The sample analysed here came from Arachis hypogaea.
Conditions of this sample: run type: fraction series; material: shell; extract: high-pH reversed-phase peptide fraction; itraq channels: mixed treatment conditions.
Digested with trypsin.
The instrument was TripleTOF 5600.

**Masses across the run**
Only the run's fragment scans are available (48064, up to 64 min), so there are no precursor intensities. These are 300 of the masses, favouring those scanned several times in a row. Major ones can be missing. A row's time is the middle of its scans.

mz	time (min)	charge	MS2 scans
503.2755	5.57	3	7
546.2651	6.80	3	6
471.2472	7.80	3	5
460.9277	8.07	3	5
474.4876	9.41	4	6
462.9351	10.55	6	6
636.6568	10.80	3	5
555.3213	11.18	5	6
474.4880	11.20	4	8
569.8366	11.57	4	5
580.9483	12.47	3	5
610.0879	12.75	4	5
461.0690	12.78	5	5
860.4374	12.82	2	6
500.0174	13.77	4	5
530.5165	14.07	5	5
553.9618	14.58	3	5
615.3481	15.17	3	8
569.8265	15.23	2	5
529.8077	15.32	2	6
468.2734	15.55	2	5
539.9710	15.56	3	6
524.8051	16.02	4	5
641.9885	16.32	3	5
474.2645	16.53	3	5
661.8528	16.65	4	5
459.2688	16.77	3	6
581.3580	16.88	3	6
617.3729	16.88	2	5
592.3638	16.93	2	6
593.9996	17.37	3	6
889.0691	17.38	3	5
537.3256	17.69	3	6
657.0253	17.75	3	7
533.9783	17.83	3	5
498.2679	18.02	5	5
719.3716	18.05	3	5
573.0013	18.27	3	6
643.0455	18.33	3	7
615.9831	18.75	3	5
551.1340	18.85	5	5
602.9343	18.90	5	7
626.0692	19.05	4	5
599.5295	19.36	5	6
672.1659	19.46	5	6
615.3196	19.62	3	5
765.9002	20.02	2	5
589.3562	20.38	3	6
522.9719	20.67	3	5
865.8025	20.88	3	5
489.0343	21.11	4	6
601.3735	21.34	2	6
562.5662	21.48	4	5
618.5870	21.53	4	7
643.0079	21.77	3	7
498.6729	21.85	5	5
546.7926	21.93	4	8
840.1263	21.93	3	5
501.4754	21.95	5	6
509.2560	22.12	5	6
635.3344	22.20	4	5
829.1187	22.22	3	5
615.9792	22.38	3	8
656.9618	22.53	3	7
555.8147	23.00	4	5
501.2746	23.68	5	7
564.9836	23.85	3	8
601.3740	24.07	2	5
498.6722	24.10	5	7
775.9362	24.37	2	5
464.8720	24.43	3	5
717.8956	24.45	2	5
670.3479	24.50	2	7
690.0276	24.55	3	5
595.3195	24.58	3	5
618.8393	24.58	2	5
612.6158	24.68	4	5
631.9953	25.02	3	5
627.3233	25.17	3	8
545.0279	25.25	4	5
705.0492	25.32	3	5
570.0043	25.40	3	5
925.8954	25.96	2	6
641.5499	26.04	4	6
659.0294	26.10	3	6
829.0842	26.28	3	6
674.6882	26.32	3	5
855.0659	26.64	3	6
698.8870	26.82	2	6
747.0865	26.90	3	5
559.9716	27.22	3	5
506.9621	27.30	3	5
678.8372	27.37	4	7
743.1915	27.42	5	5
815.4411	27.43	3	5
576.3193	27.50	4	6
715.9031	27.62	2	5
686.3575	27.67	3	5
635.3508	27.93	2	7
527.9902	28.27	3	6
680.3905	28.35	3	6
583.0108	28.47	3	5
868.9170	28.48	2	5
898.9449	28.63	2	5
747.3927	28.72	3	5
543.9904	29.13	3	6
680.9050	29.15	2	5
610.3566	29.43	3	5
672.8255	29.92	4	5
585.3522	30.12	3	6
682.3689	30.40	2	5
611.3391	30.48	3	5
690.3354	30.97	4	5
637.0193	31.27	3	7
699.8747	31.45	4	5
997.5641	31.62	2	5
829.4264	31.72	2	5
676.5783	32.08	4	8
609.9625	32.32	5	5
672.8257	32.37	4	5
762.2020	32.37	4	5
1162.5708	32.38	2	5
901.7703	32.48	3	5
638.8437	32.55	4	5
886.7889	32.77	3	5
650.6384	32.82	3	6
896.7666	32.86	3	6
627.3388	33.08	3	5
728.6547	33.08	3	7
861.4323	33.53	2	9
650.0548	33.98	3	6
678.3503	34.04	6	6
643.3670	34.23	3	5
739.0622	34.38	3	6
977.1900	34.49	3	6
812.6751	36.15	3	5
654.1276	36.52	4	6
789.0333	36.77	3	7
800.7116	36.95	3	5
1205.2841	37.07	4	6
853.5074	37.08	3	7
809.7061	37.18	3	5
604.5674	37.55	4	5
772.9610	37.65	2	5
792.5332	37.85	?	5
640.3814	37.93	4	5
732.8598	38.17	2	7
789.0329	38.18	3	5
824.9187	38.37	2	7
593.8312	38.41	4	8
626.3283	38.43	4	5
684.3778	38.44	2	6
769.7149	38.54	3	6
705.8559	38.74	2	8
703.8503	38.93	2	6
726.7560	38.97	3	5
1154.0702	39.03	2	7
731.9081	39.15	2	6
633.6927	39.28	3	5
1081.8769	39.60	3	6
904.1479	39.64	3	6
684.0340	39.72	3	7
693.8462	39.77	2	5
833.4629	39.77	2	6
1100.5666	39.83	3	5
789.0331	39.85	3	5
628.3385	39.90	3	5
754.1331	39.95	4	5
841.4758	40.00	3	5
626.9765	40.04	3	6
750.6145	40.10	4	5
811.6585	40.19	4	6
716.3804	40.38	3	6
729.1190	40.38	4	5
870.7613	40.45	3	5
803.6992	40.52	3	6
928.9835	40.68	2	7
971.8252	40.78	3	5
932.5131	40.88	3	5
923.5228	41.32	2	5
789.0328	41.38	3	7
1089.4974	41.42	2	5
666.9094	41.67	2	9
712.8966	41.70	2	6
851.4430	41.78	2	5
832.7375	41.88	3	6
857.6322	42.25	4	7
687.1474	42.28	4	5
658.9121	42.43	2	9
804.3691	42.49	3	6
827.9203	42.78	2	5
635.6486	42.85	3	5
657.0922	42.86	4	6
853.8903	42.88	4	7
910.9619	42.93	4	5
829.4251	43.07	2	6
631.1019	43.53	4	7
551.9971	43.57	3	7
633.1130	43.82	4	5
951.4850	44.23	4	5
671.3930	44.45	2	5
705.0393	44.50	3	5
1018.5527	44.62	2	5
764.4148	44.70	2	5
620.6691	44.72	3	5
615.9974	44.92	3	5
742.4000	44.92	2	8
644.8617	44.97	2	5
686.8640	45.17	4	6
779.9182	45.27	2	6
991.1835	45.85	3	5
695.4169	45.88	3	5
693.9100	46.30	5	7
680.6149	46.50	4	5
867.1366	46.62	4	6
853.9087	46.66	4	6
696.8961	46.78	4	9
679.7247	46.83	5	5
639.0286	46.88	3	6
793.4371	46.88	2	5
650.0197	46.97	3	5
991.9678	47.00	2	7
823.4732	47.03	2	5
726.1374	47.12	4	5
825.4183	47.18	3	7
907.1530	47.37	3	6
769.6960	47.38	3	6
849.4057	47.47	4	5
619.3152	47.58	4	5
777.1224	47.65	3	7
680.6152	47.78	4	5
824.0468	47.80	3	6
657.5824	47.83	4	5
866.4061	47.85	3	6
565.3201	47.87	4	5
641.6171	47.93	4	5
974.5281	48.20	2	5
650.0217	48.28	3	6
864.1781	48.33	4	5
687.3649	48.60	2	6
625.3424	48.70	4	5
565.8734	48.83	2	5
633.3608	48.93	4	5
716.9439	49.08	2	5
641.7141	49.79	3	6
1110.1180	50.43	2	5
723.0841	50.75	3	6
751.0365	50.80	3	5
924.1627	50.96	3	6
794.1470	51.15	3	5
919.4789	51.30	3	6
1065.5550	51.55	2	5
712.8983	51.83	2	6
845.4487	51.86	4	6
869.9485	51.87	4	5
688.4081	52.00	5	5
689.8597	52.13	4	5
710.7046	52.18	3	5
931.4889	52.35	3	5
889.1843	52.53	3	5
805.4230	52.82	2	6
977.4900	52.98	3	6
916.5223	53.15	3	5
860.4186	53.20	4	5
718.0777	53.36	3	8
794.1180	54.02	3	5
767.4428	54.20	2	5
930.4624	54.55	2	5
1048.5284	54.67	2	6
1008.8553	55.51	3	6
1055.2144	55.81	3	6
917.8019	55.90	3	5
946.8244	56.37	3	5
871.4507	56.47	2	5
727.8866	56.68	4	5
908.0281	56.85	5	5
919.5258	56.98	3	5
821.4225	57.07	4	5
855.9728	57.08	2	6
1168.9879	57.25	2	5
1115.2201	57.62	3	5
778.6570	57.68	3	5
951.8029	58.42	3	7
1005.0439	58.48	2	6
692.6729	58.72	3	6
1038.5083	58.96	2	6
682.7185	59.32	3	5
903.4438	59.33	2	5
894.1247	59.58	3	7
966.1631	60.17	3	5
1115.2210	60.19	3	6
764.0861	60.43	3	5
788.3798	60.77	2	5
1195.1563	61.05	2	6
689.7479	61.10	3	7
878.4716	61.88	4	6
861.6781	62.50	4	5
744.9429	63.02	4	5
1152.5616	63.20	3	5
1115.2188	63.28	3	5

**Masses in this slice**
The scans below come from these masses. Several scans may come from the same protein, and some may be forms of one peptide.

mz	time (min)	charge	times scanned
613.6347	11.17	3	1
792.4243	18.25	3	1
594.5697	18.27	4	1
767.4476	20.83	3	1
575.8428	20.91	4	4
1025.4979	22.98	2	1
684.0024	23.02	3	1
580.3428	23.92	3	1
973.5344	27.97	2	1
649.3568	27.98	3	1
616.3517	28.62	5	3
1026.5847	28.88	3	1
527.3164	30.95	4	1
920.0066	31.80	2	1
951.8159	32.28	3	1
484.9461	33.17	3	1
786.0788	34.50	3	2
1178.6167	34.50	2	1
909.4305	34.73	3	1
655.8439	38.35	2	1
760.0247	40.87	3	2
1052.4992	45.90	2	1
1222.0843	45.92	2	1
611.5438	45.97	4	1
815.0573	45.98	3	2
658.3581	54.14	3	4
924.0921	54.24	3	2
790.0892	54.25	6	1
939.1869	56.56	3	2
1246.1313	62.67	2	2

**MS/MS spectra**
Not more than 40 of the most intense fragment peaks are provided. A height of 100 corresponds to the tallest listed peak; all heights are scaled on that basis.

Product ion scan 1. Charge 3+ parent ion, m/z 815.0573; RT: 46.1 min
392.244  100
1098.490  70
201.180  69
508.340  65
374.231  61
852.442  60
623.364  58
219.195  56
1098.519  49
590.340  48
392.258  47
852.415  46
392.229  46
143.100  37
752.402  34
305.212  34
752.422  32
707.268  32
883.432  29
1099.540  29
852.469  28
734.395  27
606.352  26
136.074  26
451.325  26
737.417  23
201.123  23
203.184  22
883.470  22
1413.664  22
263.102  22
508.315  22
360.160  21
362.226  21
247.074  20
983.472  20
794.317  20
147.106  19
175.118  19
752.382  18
Peptide: (itraq8)-SPTFDMDLSDFMEDGK(itraq8)
Assignment confidence: very high, 99%
Fragment ions: {"392.244": "b1", "508.340": "y2", "852.442": "b5", "623.364": "y3", "1098.519": "b7", "590.340": "b3", "752.402": "y4", "305.212": "whole tag", "707.268": "internal PTFDMD", "734.395": "y4-H2O", "606.352": "y3-NH3", "451.325": "y1", "737.417": "b4", "1413.664": "b10", "360.160": "internal MDL", "983.472": "b6"}

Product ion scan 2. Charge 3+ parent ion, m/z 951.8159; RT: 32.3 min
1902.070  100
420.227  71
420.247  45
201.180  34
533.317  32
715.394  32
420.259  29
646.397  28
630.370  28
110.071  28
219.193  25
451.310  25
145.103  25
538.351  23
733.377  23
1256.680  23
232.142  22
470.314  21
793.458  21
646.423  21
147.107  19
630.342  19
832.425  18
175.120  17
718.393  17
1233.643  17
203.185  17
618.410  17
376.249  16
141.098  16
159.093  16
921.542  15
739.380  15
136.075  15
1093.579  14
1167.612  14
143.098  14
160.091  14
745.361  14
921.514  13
Peptide: (itraq8)-NEGQVHVWQGEDDQLVPAMLQR
Assignment confidence: low, 60%
Competing matches: (itraq8)-ASTTSSVWRFDPM(ox)QNTWSK(itraq8) - very low, 5%
Fragment ions (best match): {"715.394": "y6", "110.071": "Imm-H", "733.377": "b4", "175.120": "y1", "159.093": "Imm-W"}

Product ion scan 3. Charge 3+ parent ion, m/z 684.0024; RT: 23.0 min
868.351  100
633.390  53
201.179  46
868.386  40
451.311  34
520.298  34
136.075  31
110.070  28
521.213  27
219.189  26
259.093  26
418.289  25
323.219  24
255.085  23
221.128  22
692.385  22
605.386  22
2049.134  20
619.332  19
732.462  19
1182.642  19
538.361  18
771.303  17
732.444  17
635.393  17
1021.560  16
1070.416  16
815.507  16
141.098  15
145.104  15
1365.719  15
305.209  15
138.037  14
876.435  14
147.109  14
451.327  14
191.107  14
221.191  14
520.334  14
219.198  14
Peptide: (itraq8)-GTGLVTFSDPSYGEC(cam)R
Assignment confidence: high, 90%
Fragment ions: {"868.351": "y7", "633.390": "b4", "520.298": "b3", "136.075": "Imm-Y", "521.213": "y4", "605.386": "a4", "732.462": "b5", "1182.642": "b9", "771.303": "y6", "1070.416": "y9", "815.507": "b6-H2O"}

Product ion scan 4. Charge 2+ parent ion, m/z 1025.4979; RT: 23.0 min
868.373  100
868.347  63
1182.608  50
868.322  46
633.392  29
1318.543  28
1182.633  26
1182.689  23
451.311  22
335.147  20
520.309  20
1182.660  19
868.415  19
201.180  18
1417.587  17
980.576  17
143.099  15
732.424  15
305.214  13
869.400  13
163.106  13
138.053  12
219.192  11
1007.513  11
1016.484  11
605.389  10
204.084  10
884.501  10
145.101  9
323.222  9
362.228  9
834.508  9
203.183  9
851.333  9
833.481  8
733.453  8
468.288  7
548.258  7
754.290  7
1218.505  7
The same neutral mass as scan 3, in a different charge state and at about the same time. Recurring here: that scan's b3, b4 and b9.
Peptide: (itraq8)-GTGLVTFSDPSYGEC(cam)R
Assignment confidence: high, 90%
Fragment ions: {"868.373": "y7", "633.392": "b4", "1318.543": "y11", "1182.633": "b9", "335.147": "y2", "520.309": "b3", "1417.587": "y12", "980.576": "b7", "305.214": "whole tag", "1016.484": "parent-H2O++", "362.228": "b1", "851.333": "y7-NH3", "754.290": "y6-NH3"}

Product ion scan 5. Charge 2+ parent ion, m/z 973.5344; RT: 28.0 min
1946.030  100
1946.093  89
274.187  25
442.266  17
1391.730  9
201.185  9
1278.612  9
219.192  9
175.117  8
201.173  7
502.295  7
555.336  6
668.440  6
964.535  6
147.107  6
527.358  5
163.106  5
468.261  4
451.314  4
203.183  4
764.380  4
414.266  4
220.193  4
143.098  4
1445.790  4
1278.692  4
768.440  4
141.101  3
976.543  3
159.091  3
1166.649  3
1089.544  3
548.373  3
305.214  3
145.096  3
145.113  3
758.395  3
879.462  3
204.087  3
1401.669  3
Peptide: (itraq8)-HLIGENVVYDIDVR
Assignment confidence: very high, 99%
Fragment ions: {"274.187": "y2", "442.266": "b1", "1391.730": "y12", "1278.612": "y11", "175.117": "y1", "502.295": "y4", "668.440": "b3", "964.535": "parent-H2O++", "527.358": "a2", "305.214": "whole tag", "879.462": "y7"}

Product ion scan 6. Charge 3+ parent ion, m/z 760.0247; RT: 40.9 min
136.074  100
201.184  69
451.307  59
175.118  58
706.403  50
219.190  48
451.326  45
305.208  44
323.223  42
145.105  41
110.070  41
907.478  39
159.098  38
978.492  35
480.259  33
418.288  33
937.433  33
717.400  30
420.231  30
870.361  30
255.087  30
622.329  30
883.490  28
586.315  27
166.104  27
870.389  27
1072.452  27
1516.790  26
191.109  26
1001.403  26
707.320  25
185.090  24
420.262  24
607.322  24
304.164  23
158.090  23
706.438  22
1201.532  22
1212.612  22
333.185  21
Peptide: (itraq8)-DTTLN(deam)GAVEAMYNEMASR
Assignment confidence: very high, 98%
Fragment ions: {"136.074": "Imm-Y", "175.118": "y1", "305.208": "whole tag", "907.478": "b6", "978.492": "b7", "717.400": "b4-H2O", "420.231": "b1", "622.329": "b3", "870.389": "y7", "1072.452": "y9", "1001.403": "y8", "707.320": "y6", "158.090": "y1-NH3", "333.185": "y3"}

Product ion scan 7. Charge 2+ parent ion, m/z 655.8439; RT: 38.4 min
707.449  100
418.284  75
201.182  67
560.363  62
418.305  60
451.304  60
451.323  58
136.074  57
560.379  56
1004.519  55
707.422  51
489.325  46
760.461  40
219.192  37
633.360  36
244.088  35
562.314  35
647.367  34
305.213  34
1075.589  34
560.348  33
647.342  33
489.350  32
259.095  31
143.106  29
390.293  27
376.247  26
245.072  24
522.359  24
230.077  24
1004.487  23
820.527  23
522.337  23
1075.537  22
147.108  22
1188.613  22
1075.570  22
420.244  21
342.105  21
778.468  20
Peptide: (itraq8)-IAAFIN(deam)NQD
Assignment confidence: moderate, 65%
Competing matches: (itraq8)-IAAFINN(deam)QD - very low, 15%; (itraq8)-IAAFINNQ(deam)D - very low, 10%
Fragment ions (best match): {"707.449": "b4", "560.363": "b3", "418.305": "b1", "489.325": "b2", "244.088": "y2-H2O", "305.213": "whole tag", "647.342": "parent-NH3++", "245.072": "y2-NH3", "820.527": "b5"}

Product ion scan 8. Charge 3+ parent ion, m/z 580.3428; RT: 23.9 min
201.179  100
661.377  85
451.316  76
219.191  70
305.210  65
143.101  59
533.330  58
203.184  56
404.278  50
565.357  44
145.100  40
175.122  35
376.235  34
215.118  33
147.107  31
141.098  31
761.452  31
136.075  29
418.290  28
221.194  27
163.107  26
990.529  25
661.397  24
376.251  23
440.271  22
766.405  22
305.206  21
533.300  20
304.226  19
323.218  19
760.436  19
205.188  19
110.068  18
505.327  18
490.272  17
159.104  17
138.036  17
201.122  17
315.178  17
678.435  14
Peptide: (itraq8)-VEQVTEALNK(itraq8)
Assignment confidence: very high, 99%
Fragment ions: {"661.377": "b3", "451.316": "y1", "305.210": "whole tag", "533.330": "b2", "404.278": "b1", "565.357": "y2", "990.529": "b6", "760.436": "b4", "505.327": "a2", "678.435": "y3"}

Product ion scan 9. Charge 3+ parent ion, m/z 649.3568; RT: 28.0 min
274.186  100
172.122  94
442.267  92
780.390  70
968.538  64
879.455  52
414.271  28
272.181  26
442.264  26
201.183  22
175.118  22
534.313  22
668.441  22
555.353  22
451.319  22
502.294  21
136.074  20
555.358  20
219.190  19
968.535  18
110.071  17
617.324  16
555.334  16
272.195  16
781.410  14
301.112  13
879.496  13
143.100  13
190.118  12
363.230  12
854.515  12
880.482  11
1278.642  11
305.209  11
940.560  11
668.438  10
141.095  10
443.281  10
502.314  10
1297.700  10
Same neutral mass as scan 5, at another charge and at about the same time. The peaks in common include scan 5's b1, b3, y1, y2, y4 and y7.
Peptide: (itraq8)-HLIGENVVYDIDVR
Assignment confidence: very high, 99%
Fragment ions: {"274.186": "y2", "442.267": "b1", "780.390": "y6", "968.538": "b6", "879.455": "y7", "414.271": "a1", "175.118": "y1", "534.313": "b7++", "668.441": "b3", "502.294": "y4", "136.074": "Imm-Y", "555.358": "b2", "110.071": "Imm-H", "617.324": "y5", "301.112": "internal GEN", "363.230": "b4++", "854.515": "b5", "1278.642": "y11"}

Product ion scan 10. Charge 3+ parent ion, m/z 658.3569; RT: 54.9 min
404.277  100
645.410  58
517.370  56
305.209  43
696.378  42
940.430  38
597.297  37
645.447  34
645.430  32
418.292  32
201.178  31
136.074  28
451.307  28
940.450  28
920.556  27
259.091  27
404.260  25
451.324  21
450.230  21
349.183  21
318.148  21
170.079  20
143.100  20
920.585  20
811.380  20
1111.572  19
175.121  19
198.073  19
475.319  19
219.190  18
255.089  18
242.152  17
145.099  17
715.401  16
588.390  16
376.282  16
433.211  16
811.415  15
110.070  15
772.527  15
Peptide: (itraq8)-VLQFAGIEDVFTSSR
Assignment confidence: very high, 99%
Fragment ions: {"404.277": "b1", "517.370": "b2", "696.378": "y6", "940.430": "y8", "597.297": "y5", "645.430": "b3", "920.556": "b6", "450.230": "y4", "349.183": "y3", "811.380": "y7", "175.121": "y1", "242.152": "internal LQ", "376.282": "a1", "433.211": "y4-NH3"}

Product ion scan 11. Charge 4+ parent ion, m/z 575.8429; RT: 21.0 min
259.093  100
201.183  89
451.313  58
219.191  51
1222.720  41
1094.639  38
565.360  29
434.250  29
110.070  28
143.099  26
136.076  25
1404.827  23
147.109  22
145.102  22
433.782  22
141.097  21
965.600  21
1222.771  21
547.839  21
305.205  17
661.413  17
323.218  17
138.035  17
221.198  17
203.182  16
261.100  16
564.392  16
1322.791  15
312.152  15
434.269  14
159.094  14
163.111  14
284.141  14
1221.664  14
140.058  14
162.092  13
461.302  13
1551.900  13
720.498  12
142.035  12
Compared with scan 8, this peptide measures about 561.34 Da heavier. Shared peaks include scan 8's y1 and y2. Moved by the same mass: that scan's b3 to 1222.720 (b5 here).
Peptide: (itraq8)-EK(itraq8)VEQVTEALNK(itraq8)
Assignment confidence: very high, 99%
Fragment ions: {"451.313": "y1", "1222.720": "b5", "565.360": "y2", "434.250": "b1", "1404.827": "b7-H2O", "433.782": "b2++", "547.839": "b4++", "661.413": "b6++", "1551.900": "b8"}

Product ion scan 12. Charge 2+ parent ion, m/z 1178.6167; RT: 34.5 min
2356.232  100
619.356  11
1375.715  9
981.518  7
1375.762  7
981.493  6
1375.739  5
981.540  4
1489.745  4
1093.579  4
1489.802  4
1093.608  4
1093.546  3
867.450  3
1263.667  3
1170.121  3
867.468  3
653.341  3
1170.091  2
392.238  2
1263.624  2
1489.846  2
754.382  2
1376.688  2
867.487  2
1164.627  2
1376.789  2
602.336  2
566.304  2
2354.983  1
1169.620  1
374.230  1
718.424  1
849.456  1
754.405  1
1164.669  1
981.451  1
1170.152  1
Peptide: (itraq8)-SSSSTLNPNAPMFVPLAYR
Assignment confidence: very high, 99%
Fragment ions: {"2356.232": "parent", "619.356": "y5", "1375.715": "y12", "981.518": "b7", "1489.745": "y13", "1093.579": "y9", "1263.667": "b10", "1170.121": "parent-H2O++ 13C", "867.468": "b6", "653.341": "b4", "1170.091": "parent-NH3++", "392.238": "b1", "754.382": "b5", "1164.627": "y10", "602.336": "y5-NH3", "566.304": "b3", "1169.620": "parent-H2O++", "718.424": "y6", "849.456": "b6-H2O"}

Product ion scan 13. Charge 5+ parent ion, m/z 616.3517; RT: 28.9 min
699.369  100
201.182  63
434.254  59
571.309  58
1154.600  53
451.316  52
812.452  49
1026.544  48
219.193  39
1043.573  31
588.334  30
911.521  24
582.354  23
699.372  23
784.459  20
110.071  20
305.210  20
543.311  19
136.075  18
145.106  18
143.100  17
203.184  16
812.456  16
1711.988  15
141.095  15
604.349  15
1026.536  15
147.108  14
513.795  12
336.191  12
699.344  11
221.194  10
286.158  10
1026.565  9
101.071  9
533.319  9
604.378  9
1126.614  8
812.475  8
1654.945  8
Peptide: (itraq8)-EHQIVDQLVGPSLK(itraq8)DEVMK(itraq8)
Assignment confidence: very high, 99%
Fragment ions: {"434.254": "b1", "571.309": "b2", "1154.600": "b7", "451.316": "y1", "1026.544": "b6", "911.521": "b5", "582.354": "y2", "699.372": "b3", "784.459": "a4", "110.071": "Imm-H", "305.210": "whole tag", "543.311": "a2", "812.456": "b4", "1711.988": "y10", "604.349": "y11+++", "286.158": "b2++", "101.071": "Imm-Q", "1126.614": "a7", "1654.945": "y9"}

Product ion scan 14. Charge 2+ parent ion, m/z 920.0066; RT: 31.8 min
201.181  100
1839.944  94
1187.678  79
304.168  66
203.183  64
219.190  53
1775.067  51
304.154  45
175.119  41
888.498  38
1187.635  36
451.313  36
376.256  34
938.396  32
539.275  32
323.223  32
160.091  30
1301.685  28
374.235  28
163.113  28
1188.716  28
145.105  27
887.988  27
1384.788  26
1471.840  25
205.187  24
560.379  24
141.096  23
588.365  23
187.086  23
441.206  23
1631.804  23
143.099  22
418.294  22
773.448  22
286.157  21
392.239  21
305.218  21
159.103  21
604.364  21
Peptide: (itraq8)-SM(ox)LPVSGINIAFNR
Assignment confidence: high, 90%
Fragment ions: {"175.119": "y1", "1187.635": "y11", "539.275": "b2", "588.365": "b3-CH4SO", "392.239": "b1"}

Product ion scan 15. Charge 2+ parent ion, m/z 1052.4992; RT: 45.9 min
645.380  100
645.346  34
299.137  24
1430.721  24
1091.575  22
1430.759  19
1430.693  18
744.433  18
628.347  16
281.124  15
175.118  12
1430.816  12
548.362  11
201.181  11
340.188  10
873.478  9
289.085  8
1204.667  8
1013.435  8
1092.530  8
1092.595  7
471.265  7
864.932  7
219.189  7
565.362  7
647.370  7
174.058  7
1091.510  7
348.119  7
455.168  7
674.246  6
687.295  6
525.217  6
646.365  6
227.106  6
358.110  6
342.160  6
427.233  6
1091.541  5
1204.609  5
Peptide: (ac)-MDSPSNPEISMEVPPYLR
Assignment confidence: high, 90%
Fragment ions: {"645.380": "y5", "1430.721": "y12", "744.433": "y6", "628.347": "y5-NH3", "175.118": "y1", "340.188": "internal PEI", "873.478": "y7", "289.085": "b2", "1013.435": "b9", "864.932": "y15++", "174.058": "b1", "348.119": "a3", "455.168": "b4-H2O", "674.246": "b6", "687.295": "internal PEISME", "358.110": "b3-H2O", "1091.541": "y9"}

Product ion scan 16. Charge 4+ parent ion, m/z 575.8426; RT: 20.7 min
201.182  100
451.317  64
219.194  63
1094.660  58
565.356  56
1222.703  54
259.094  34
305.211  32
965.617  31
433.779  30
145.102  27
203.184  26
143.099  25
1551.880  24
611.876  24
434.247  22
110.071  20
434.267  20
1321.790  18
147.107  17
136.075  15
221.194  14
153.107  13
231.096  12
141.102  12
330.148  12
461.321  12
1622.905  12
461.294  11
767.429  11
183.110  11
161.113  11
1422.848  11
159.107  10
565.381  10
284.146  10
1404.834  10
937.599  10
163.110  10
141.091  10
Same precursor as scan 11 and at about the same time. The peaks in common include scan 11's b1, b2++, b5, b8, y1 and y2.
Peptide: (itraq8)-EK(itraq8)VEQVTEALNK(itraq8)
Assignment confidence: very high, 99%
Fragment ions: {"451.317": "y1", "1094.660": "b4", "565.356": "y2", "1222.703": "b5", "305.211": "whole tag", "965.617": "b3", "433.779": "b2++", "1551.880": "b8", "434.247": "b1", "1321.790": "b6", "231.096": "internal TE", "1622.905": "b9", "767.429": "b8-H2O++", "1422.848": "b7", "1404.834": "b7-H2O"}

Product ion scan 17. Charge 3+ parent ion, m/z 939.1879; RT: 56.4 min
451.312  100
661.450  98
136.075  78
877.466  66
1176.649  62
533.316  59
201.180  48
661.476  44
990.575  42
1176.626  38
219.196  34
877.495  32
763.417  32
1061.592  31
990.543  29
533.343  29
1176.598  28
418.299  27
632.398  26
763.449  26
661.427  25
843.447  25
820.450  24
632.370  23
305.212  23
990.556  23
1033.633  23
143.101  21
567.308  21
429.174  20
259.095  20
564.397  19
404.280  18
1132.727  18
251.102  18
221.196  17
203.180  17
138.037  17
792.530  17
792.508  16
Peptide: (itraq8)-LDVMGGIADYSGSLVLQMPIK(itraq8)
Assignment confidence: very high, 99%
Fragment ions: {"451.312": "y1", "661.450": "y3", "136.075": "Imm-Y", "877.466": "b6", "533.316": "b2", "1176.626": "b9", "763.417": "b4", "1061.592": "b8", "418.299": "b1", "632.398": "b3", "820.450": "b5", "305.212": "whole tag", "990.556": "b7", "1033.633": "y6", "564.397": "y2", "1132.727": "y7", "251.102": "internal YS", "792.508": "y4"}

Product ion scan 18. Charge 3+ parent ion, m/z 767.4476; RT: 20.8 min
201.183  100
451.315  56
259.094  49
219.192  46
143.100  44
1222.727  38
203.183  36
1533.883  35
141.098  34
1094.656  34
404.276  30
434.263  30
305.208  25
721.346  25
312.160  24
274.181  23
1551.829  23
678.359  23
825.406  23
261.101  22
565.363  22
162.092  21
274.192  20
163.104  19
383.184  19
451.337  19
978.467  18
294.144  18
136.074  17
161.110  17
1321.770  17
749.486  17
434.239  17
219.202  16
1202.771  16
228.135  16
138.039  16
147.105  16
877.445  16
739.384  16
Same neutral mass as scan 16, in a different charge state and at about the same time. Recurring here: that scan's b4, b5, b6, y1 and y2.
Peptide: (itraq8)-EK(itraq8)VEQVTEALNK(itraq8)
Assignment confidence: high, 90%
Fragment ions: {"451.315": "y1", "1222.727": "b5", "1533.883": "b8-H2O", "1094.656": "b4", "434.263": "b1", "565.363": "y2", "1321.770": "b6", "749.486": "y4"}

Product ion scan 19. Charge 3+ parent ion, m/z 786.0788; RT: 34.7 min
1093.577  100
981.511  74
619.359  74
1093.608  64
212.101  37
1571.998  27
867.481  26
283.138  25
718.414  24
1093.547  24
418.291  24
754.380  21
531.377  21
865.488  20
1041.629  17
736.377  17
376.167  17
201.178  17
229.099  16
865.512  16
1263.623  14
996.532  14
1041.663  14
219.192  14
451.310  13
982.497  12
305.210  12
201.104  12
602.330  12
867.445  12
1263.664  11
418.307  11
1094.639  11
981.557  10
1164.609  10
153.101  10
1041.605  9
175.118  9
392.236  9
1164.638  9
Same neutral mass as scan 12, at another charge and at about the same time. Recurring here: scan 12's b5, b6, b7, b10, y5, y6, y9 and y10.
Peptide: (itraq8)-SSSSTLNPNAPMFVPLAYR
Assignment confidence: very high, 99%
Fragment ions: {"1093.577": "y9", "981.511": "b7", "619.359": "y5", "212.101": "internal NP", "867.481": "b6", "283.138": "internal PNA", "718.414": "y6", "754.380": "b5", "865.488": "y7", "736.377": "b5-H2O", "376.167": "internal PMF", "229.099": "internal PM", "996.532": "y8", "305.210": "whole tag", "201.104": "internal PM-CO", "602.330": "y5-NH3", "1263.664": "b10", "1164.609": "y10", "175.118": "y1"}

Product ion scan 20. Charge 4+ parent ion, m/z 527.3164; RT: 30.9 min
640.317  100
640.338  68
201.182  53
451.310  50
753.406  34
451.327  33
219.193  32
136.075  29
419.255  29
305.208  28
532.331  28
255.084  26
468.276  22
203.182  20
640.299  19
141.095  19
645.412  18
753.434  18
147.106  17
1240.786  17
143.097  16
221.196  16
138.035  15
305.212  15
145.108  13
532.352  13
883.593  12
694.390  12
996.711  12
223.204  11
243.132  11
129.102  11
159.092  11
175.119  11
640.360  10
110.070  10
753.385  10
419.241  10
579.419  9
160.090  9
Peptide: (itraq8)-YGDILEDLK(itraq8)K(itraq8)
Assignment confidence: very high, 99%
Fragment ions: {"640.317": "b3", "451.310": "y1", "753.406": "b4", "136.075": "Imm-Y", "468.276": "b1", "1240.786": "y5", "305.212": "whole tag", "996.711": "y3"}

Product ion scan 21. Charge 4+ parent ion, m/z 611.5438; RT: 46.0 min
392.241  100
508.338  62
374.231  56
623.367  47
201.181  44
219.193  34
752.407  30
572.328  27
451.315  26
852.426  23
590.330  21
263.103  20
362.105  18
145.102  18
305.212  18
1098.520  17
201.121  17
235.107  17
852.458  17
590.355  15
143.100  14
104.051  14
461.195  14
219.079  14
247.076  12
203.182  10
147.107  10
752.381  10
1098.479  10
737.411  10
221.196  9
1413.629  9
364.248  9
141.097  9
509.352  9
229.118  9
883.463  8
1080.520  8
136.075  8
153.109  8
Same neutral mass as scan 1, in a different charge state and at about the same time. Recurring here: that scan's b3, b4, b5, b7, y1, y2, y3 and y4.
Peptide: (itraq8)-SPTFDMDLSDFMEDGK(itraq8)
Assignment confidence: very high, 99%
Fragment ions: {"392.241": "b1", "508.338": "y2", "623.367": "y3", "752.407": "y4", "572.328": "b3-H2O", "451.315": "y1", "852.426": "b5", "263.103": "internal FD", "305.212": "whole tag", "1098.520": "b7", "201.121": "internal LS", "235.107": "internal FD-CO", "590.355": "b3", "104.051": "Imm-M", "219.079": "internal DM-CO", "247.076": "internal DM", "737.411": "b4", "1413.629": "b10", "364.248": "a1", "229.118": "internal DL", "883.463": "y5"}

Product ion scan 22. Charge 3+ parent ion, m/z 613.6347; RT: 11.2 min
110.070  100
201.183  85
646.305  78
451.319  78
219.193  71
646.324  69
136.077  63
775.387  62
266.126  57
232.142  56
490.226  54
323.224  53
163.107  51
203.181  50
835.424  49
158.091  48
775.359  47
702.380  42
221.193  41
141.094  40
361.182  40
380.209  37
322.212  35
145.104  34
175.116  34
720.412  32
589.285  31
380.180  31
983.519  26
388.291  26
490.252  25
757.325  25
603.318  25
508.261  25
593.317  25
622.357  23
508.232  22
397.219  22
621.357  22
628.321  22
Peptide: ELHQLVDTQEGVEEGR
Assignment confidence: very high, 99%
Fragment ions: {"110.070": "Imm-H", "646.324": "y6", "232.142": "y2", "490.226": "y4", "835.424": "b7", "158.091": "y1-NH3", "775.359": "y7", "702.380": "b6-H2O", "361.182": "y3", "175.116": "y1", "720.412": "b6", "589.285": "y5", "603.318": "b5-H2O", "508.261": "b4"}

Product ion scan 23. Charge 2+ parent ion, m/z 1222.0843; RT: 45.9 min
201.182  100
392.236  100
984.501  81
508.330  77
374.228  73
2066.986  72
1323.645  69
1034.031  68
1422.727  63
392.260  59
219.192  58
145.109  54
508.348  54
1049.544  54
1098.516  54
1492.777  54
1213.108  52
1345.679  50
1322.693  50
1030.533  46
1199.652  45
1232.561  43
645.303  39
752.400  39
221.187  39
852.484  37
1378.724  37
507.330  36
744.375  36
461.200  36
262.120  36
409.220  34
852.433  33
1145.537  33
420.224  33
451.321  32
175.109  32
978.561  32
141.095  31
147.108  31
Same neutral mass as scan 1, in a different charge state and at about the same time. The peaks in common include scan 1's b5, b7, y1, y2 and y4.
Peptide: (itraq8)-SPTFDMDLSDFMEDGK(itraq8)
Assignment confidence: very high, 99%
Fragment ions: {"508.348": "y2", "1098.516": "b7", "1213.108": "parent-H2O++", "1345.679": "y9", "1030.533": "y6", "1232.561": "y8", "752.400": "y4", "852.433": "b5", "1145.537": "y7", "451.321": "y1"}

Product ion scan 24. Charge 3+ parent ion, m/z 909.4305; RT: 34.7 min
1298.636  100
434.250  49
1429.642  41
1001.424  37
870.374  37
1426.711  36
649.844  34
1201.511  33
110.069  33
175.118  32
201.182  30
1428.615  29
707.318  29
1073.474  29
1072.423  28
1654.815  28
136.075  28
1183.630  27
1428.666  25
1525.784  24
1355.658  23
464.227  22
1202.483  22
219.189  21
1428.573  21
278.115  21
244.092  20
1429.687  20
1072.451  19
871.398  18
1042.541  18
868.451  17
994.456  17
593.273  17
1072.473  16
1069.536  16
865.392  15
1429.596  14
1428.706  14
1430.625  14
Relative to scan 6, the neutral mass is about 448.22 Da heavier. Shared peaks include that scan's y1, y6, y7, y8 and y9. Shifted by that mass: that scan's b1 to 868.451 (b4 here), b7 to 1426.711 (b10 here).
Peptide: (itraq8)-EYRDTTLN(deam)GAVEAMYNEMASR
Assignment confidence: very high, 98%
Fragment ions: {"1298.636": "b8", "434.250": "b1", "1001.424": "y8", "870.374": "y7", "1426.711": "b10", "1201.511": "y10", "175.118": "y1", "1428.615": "y13", "707.318": "y6", "1654.815": "b12", "136.075": "Imm-Y", "1183.630": "b7", "1525.784": "b11", "1355.658": "b9", "464.227": "y4", "278.115": "internal YN", "244.092": "internal NE", "1072.451": "y9", "868.451": "b4", "593.273": "y5"}

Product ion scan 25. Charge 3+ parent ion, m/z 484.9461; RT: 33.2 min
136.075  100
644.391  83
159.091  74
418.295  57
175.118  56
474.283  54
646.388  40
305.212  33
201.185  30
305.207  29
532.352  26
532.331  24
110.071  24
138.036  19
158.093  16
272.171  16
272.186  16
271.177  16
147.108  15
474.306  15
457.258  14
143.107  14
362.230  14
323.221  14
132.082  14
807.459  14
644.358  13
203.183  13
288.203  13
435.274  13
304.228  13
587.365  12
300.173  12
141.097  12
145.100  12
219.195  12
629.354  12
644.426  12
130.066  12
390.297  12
Peptide: (itraq8)-INNYGIWLR
Assignment confidence: very high, 99%
Fragment ions: {"136.075": "Imm-Y", "644.391": "y5", "159.091": "Imm-W", "418.295": "b1", "175.118": "y1", "474.283": "y3", "646.388": "b3", "305.212": "whole tag", "532.331": "b2", "158.093": "y1-NH3", "271.177": "y2-NH3", "457.258": "y3-NH3", "807.459": "y6", "288.203": "y2", "587.365": "y4", "629.354": "b3-NH3", "390.297": "a1"}

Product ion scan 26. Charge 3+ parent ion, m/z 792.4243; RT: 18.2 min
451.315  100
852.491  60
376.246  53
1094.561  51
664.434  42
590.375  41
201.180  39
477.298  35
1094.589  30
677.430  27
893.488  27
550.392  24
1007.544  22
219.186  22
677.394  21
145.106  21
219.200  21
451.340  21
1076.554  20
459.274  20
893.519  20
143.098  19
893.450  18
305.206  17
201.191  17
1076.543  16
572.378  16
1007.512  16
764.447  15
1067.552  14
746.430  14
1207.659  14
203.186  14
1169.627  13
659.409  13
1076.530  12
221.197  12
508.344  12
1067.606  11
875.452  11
Peptide: (itraq8)-ATLSSENSLTSQGMNVK(itraq8)
Assignment confidence: very high, 99%
Fragment ions: {"451.315": "y1", "852.491": "y5", "376.246": "b1", "1094.561": "b8", "664.434": "y3", "590.375": "b3", "477.298": "b2", "893.488": "b6", "550.392": "y2", "1007.544": "b7", "1076.554": "b8-H2O", "893.450": "y14++", "572.378": "b3-H2O", "764.447": "b5", "746.430": "b5-H2O", "1207.659": "b9", "659.409": "b4-H2O"}

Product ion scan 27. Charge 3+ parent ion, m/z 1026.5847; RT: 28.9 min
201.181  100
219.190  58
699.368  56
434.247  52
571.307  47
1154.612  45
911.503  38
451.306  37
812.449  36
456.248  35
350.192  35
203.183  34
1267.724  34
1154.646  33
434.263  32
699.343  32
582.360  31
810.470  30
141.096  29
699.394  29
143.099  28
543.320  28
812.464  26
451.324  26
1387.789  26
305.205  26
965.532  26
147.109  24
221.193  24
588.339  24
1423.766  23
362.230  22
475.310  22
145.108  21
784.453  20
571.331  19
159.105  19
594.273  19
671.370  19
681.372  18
Same neutral mass as scan 13, at another charge and at about the same time. Shared peaks include that scan's b1, b2, b3, b4, b7, y1 and y2.
Peptide: (itraq8)-EHQIVDQLVGPSLK(itraq8)DEVMK(itraq8)
Assignment confidence: very high, 99%
Fragment ions: {"699.368": "b3", "571.307": "b2", "1154.612": "b7", "456.248": "internal QIVD", "350.192": "b3++", "434.263": "b1", "582.360": "y2", "810.470": "y4", "543.320": "a2", "812.464": "b4", "451.324": "y1", "1423.766": "b10", "671.370": "a3", "681.372": "b3-H2O"}

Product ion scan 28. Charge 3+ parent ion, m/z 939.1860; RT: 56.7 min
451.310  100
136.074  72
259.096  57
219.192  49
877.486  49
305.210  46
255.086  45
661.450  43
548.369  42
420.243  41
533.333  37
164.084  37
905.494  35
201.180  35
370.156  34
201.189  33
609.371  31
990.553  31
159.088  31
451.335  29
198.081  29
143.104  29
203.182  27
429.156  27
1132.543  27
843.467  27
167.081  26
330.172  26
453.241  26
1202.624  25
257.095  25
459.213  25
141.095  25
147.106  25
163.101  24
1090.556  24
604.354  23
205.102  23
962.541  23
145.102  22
Same precursor as scan 17 and at about the same time. Recurring here: that scan's b6, b7, y1 and y3.
Peptide: (itraq8)-LDVMGGIADYSGSLVLQMPIK(itraq8)
Assignment confidence: high, 90%
Fragment ions: {"451.310": "y1", "136.074": "Imm-Y", "877.486": "b6", "305.210": "whole tag", "661.450": "y3", "533.333": "b2", "990.553": "b7"}

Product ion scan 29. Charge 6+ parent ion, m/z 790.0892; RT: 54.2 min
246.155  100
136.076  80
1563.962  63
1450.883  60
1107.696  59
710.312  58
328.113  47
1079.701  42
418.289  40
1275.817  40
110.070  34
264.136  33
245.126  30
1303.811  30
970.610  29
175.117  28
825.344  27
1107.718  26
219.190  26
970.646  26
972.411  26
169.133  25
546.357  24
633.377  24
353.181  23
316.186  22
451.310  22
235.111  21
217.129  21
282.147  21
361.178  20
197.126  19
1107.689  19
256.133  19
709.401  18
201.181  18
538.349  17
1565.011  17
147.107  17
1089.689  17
Peptide: no reliable match

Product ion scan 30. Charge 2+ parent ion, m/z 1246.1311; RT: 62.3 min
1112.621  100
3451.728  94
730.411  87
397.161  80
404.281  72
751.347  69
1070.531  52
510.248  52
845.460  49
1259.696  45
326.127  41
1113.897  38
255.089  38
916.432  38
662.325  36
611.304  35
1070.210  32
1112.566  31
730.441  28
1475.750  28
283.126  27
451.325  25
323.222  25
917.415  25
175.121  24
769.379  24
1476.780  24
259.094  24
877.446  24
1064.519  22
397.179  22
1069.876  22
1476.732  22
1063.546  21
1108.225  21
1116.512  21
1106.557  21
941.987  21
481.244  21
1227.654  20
Peptide: unidentified

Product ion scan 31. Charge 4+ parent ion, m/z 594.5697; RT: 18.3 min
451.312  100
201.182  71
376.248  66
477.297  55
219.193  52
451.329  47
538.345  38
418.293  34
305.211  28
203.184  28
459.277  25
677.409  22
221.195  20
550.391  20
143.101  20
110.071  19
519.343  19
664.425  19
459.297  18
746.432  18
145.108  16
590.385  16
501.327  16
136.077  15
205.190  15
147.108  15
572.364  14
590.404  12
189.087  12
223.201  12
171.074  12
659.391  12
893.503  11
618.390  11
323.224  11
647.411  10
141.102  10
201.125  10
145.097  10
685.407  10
The same neutral mass as scan 26, at another charge and at about the same time. The peaks in common include scan 26's b1, b2, b3, b6, y1, y2 and y3.
Peptide: (itraq8)-ATLSSENSLTSQGMNVK(itraq8)
Assignment confidence: very high, 99%
Fragment ions: {"451.312": "y1", "376.248": "b1", "477.297": "b2", "305.211": "whole tag", "677.409": "b4", "550.391": "y2", "664.425": "y3", "746.432": "b5-H2O", "590.385": "b3", "572.364": "b3-H2O", "659.391": "b4-H2O", "893.503": "b6", "647.411": "y3-NH3"}

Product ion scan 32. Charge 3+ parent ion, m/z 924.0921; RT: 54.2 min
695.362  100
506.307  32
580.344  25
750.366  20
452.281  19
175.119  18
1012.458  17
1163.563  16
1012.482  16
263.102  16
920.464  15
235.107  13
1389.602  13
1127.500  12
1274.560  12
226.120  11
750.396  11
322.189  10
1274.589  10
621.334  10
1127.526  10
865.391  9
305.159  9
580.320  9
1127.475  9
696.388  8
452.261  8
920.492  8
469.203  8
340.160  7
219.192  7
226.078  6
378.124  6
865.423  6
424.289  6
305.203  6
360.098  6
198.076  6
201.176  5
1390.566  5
Peptide: (itraq8)-FQDPQNEAFDFDFDEDAIFR
Assignment confidence: very high, 99%
Fragment ions: {"695.362": "b3", "506.307": "y4", "580.344": "b2", "750.366": "y6", "452.281": "b1", "175.119": "y1", "1163.563": "b7", "1012.482": "y8", "263.102": "internal FD", "920.464": "b5", "235.107": "internal FD-CO", "1389.602": "y11", "1127.500": "y9", "1274.560": "y10", "226.120": "internal PQ", "322.189": "y2", "621.334": "y5", "865.391": "y7", "305.159": "y2-NH3", "469.203": "internal QDPQ", "340.160": "internal PQN", "424.289": "a1"}

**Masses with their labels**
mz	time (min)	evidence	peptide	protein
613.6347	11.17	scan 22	ELHQLVDTQEGVEEGR	Uncharacterized protein (A0A445C4Y2)
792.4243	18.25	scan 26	(itraq8)-ATLSSENSLTSQGMNVK(itraq8)	Enhancer of mRNA-decapping protein 4 WD40 repeat region domain-containing protein (A0A445DJA4)
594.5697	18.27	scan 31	(itraq8)-ATLSSENSLTSQGMNVK(itraq8)	Enhancer of mRNA-decapping protein 4 WD40 repeat region domain-containing protein (A0A445DJA4)
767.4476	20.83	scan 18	(itraq8)-EK(itraq8)VEQVTEALNK(itraq8)	Sucrose-phosphatase (A0A445E7P4)
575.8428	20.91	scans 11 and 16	(itraq8)-EK(itraq8)VEQVTEALNK(itraq8)	Sucrose-phosphatase (A0A445E7P4)
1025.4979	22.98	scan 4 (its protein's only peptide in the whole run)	(itraq8)-GTGLVTFSDPSYGEC(cam)R	glucan endo-1,3-beta-D-glucosidase (A0A445CDA5) (rests on one peptide)
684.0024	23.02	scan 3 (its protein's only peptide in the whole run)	(itraq8)-GTGLVTFSDPSYGEC(cam)R	glucan endo-1,3-beta-D-glucosidase (A0A445CDA5) (rests on one peptide)
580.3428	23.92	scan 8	(itraq8)-VEQVTEALNK(itraq8)	Sucrose-phosphatase (A0A445E7P4)
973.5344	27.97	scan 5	(itraq8)-HLIGENVVYDIDVR	Enhancer of mRNA-decapping protein 4 WD40 repeat region domain-containing protein (A0A445DJA4)
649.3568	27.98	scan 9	(itraq8)-HLIGENVVYDIDVR	Enhancer of mRNA-decapping protein 4 WD40 repeat region domain-containing protein (A0A445DJA4)
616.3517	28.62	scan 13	(itraq8)-EHQIVDQLVGPSLK(itraq8)DEVMK(itraq8)	Small ribosomal subunit protein uS5 (A0A445E7V8)
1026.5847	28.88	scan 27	(itraq8)-EHQIVDQLVGPSLK(itraq8)DEVMK(itraq8)	Small ribosomal subunit protein uS5 (A0A445E7V8)
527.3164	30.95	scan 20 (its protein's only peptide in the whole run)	(itraq8)-YGDILEDLK(itraq8)K(itraq8)	Damage-control phosphatase ARMT1-like metal-binding domain-containing protein (A0A444YYF0) (rests on one peptide)
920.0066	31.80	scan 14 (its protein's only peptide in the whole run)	(itraq8)-SM(ox)LPVSGINIAFNR	UDP-arabinopyranose mutase (A0A445DCU5) (rests on one peptide)
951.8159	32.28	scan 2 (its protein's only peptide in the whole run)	(itraq8)-NEGQVHVWQGEDDQLVPAMLQR (uncertain)	AB hydrolase-1 domain-containing protein (A0A444YB73), if the peptide is right (rests on one peptide)
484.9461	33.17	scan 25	(itraq8)-INNYGIWLR	60S ribosomal protein L18a (A0A445BCH7)
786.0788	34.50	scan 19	(itraq8)-SSSSTLNPNAPMFVPLAYR	Uncharacterized protein (A0A445C4Y2)
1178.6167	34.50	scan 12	(itraq8)-SSSSTLNPNAPMFVPLAYR	Uncharacterized protein (A0A445C4Y2)
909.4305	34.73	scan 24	(itraq8)-EYRDTTLN(deam)GAVEAMYNEMASR	60S ribosomal protein L18a (A0A445BCH7)
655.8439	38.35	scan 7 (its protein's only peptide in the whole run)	(itraq8)-IAAFIN(deam)NQD (site uncertain)	Alpha/beta hydrolase fold-3 domain-containing protein (A0A445CBR0) (rests on one peptide)
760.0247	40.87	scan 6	(itraq8)-DTTLN(deam)GAVEAMYNEMASR	60S ribosomal protein L18a (A0A445BCH7)
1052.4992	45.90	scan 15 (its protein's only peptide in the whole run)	(ac)-MDSPSNPEISMEVPPYLR	Alpha/beta hydrolase fold-3 domain-containing protein (A0A445CBR0) (rests on one peptide)
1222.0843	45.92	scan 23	(itraq8)-SPTFDMDLSDFMEDGK(itraq8)	L-arabinokinase (A0A444YUF6)
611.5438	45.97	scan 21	(itraq8)-SPTFDMDLSDFMEDGK(itraq8)	L-arabinokinase (A0A444YUF6)
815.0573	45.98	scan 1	(itraq8)-SPTFDMDLSDFMEDGK(itraq8)	L-arabinokinase (A0A444YUF6)
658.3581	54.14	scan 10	(itraq8)-VLQFAGIEDVFTSSR	Small ribosomal subunit protein uS5 (A0A445E7V8)
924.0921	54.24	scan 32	(itraq8)-FQDPQNEAFDFDFDEDAIFR	Uncharacterized protein (A0A445C4Y2)
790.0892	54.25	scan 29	no label	-
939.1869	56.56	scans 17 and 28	(itraq8)-LDVMGGIADYSGSLVLQMPIK(itraq8)	L-arabinokinase (A0A444YUF6)
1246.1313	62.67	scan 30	no label	-

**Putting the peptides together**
- Scans 1, 17, 21, 23 and 28: 2 peptides of L-arabinokinase (Ahy_B06g085414, A0A444YUF6). These scans cover residues 513-533 and 582-597 of its 1009 residues.
- Scans 5, 9, 26 and 31: 2 peptides of Enhancer of mRNA-decapping protein 4 WD40 repeat region domain-containing protein (Ahy_A04g021050, A0A445DJA4). These scans cover residues 253-266 and 860-876 of its 1461 residues.
- Scans 6, 24 and 25: 3 peptides of 60S ribosomal protein L18a (Ahy_A10g051342, A0A445BCH7). These scans cover residues 74-82 and 95-115 of its 178 residues.
- Scans 7 and 15: 2 peptides of Alpha/beta hydrolase fold-3 domain-containing protein (Ahy_A07g034258, A0A445CBR0). These scans cover residues 1-18 and 317-325 of its 325 residues.
- Scans 8, 11, 16 and 18: 2 peptides of Sucrose-phosphatase (Ahy_A02g005746, A0A445E7P4). These scans cover residues 137-148 of its 255 residues.
- Scans 10, 13 and 27: 2 peptides of Small ribosomal subunit protein uS5 (Ahy_A02g005645, A0A445E7V8). These scans cover residues 74-92 and 197-211 of its 274 residues.
- Scans 12, 19, 22 and 32: 3 peptides of Uncharacterized protein (Ahy_A07g031789, A0A445C4Y2). These scans cover residues 9-27 and 55-90 of its 137 residues.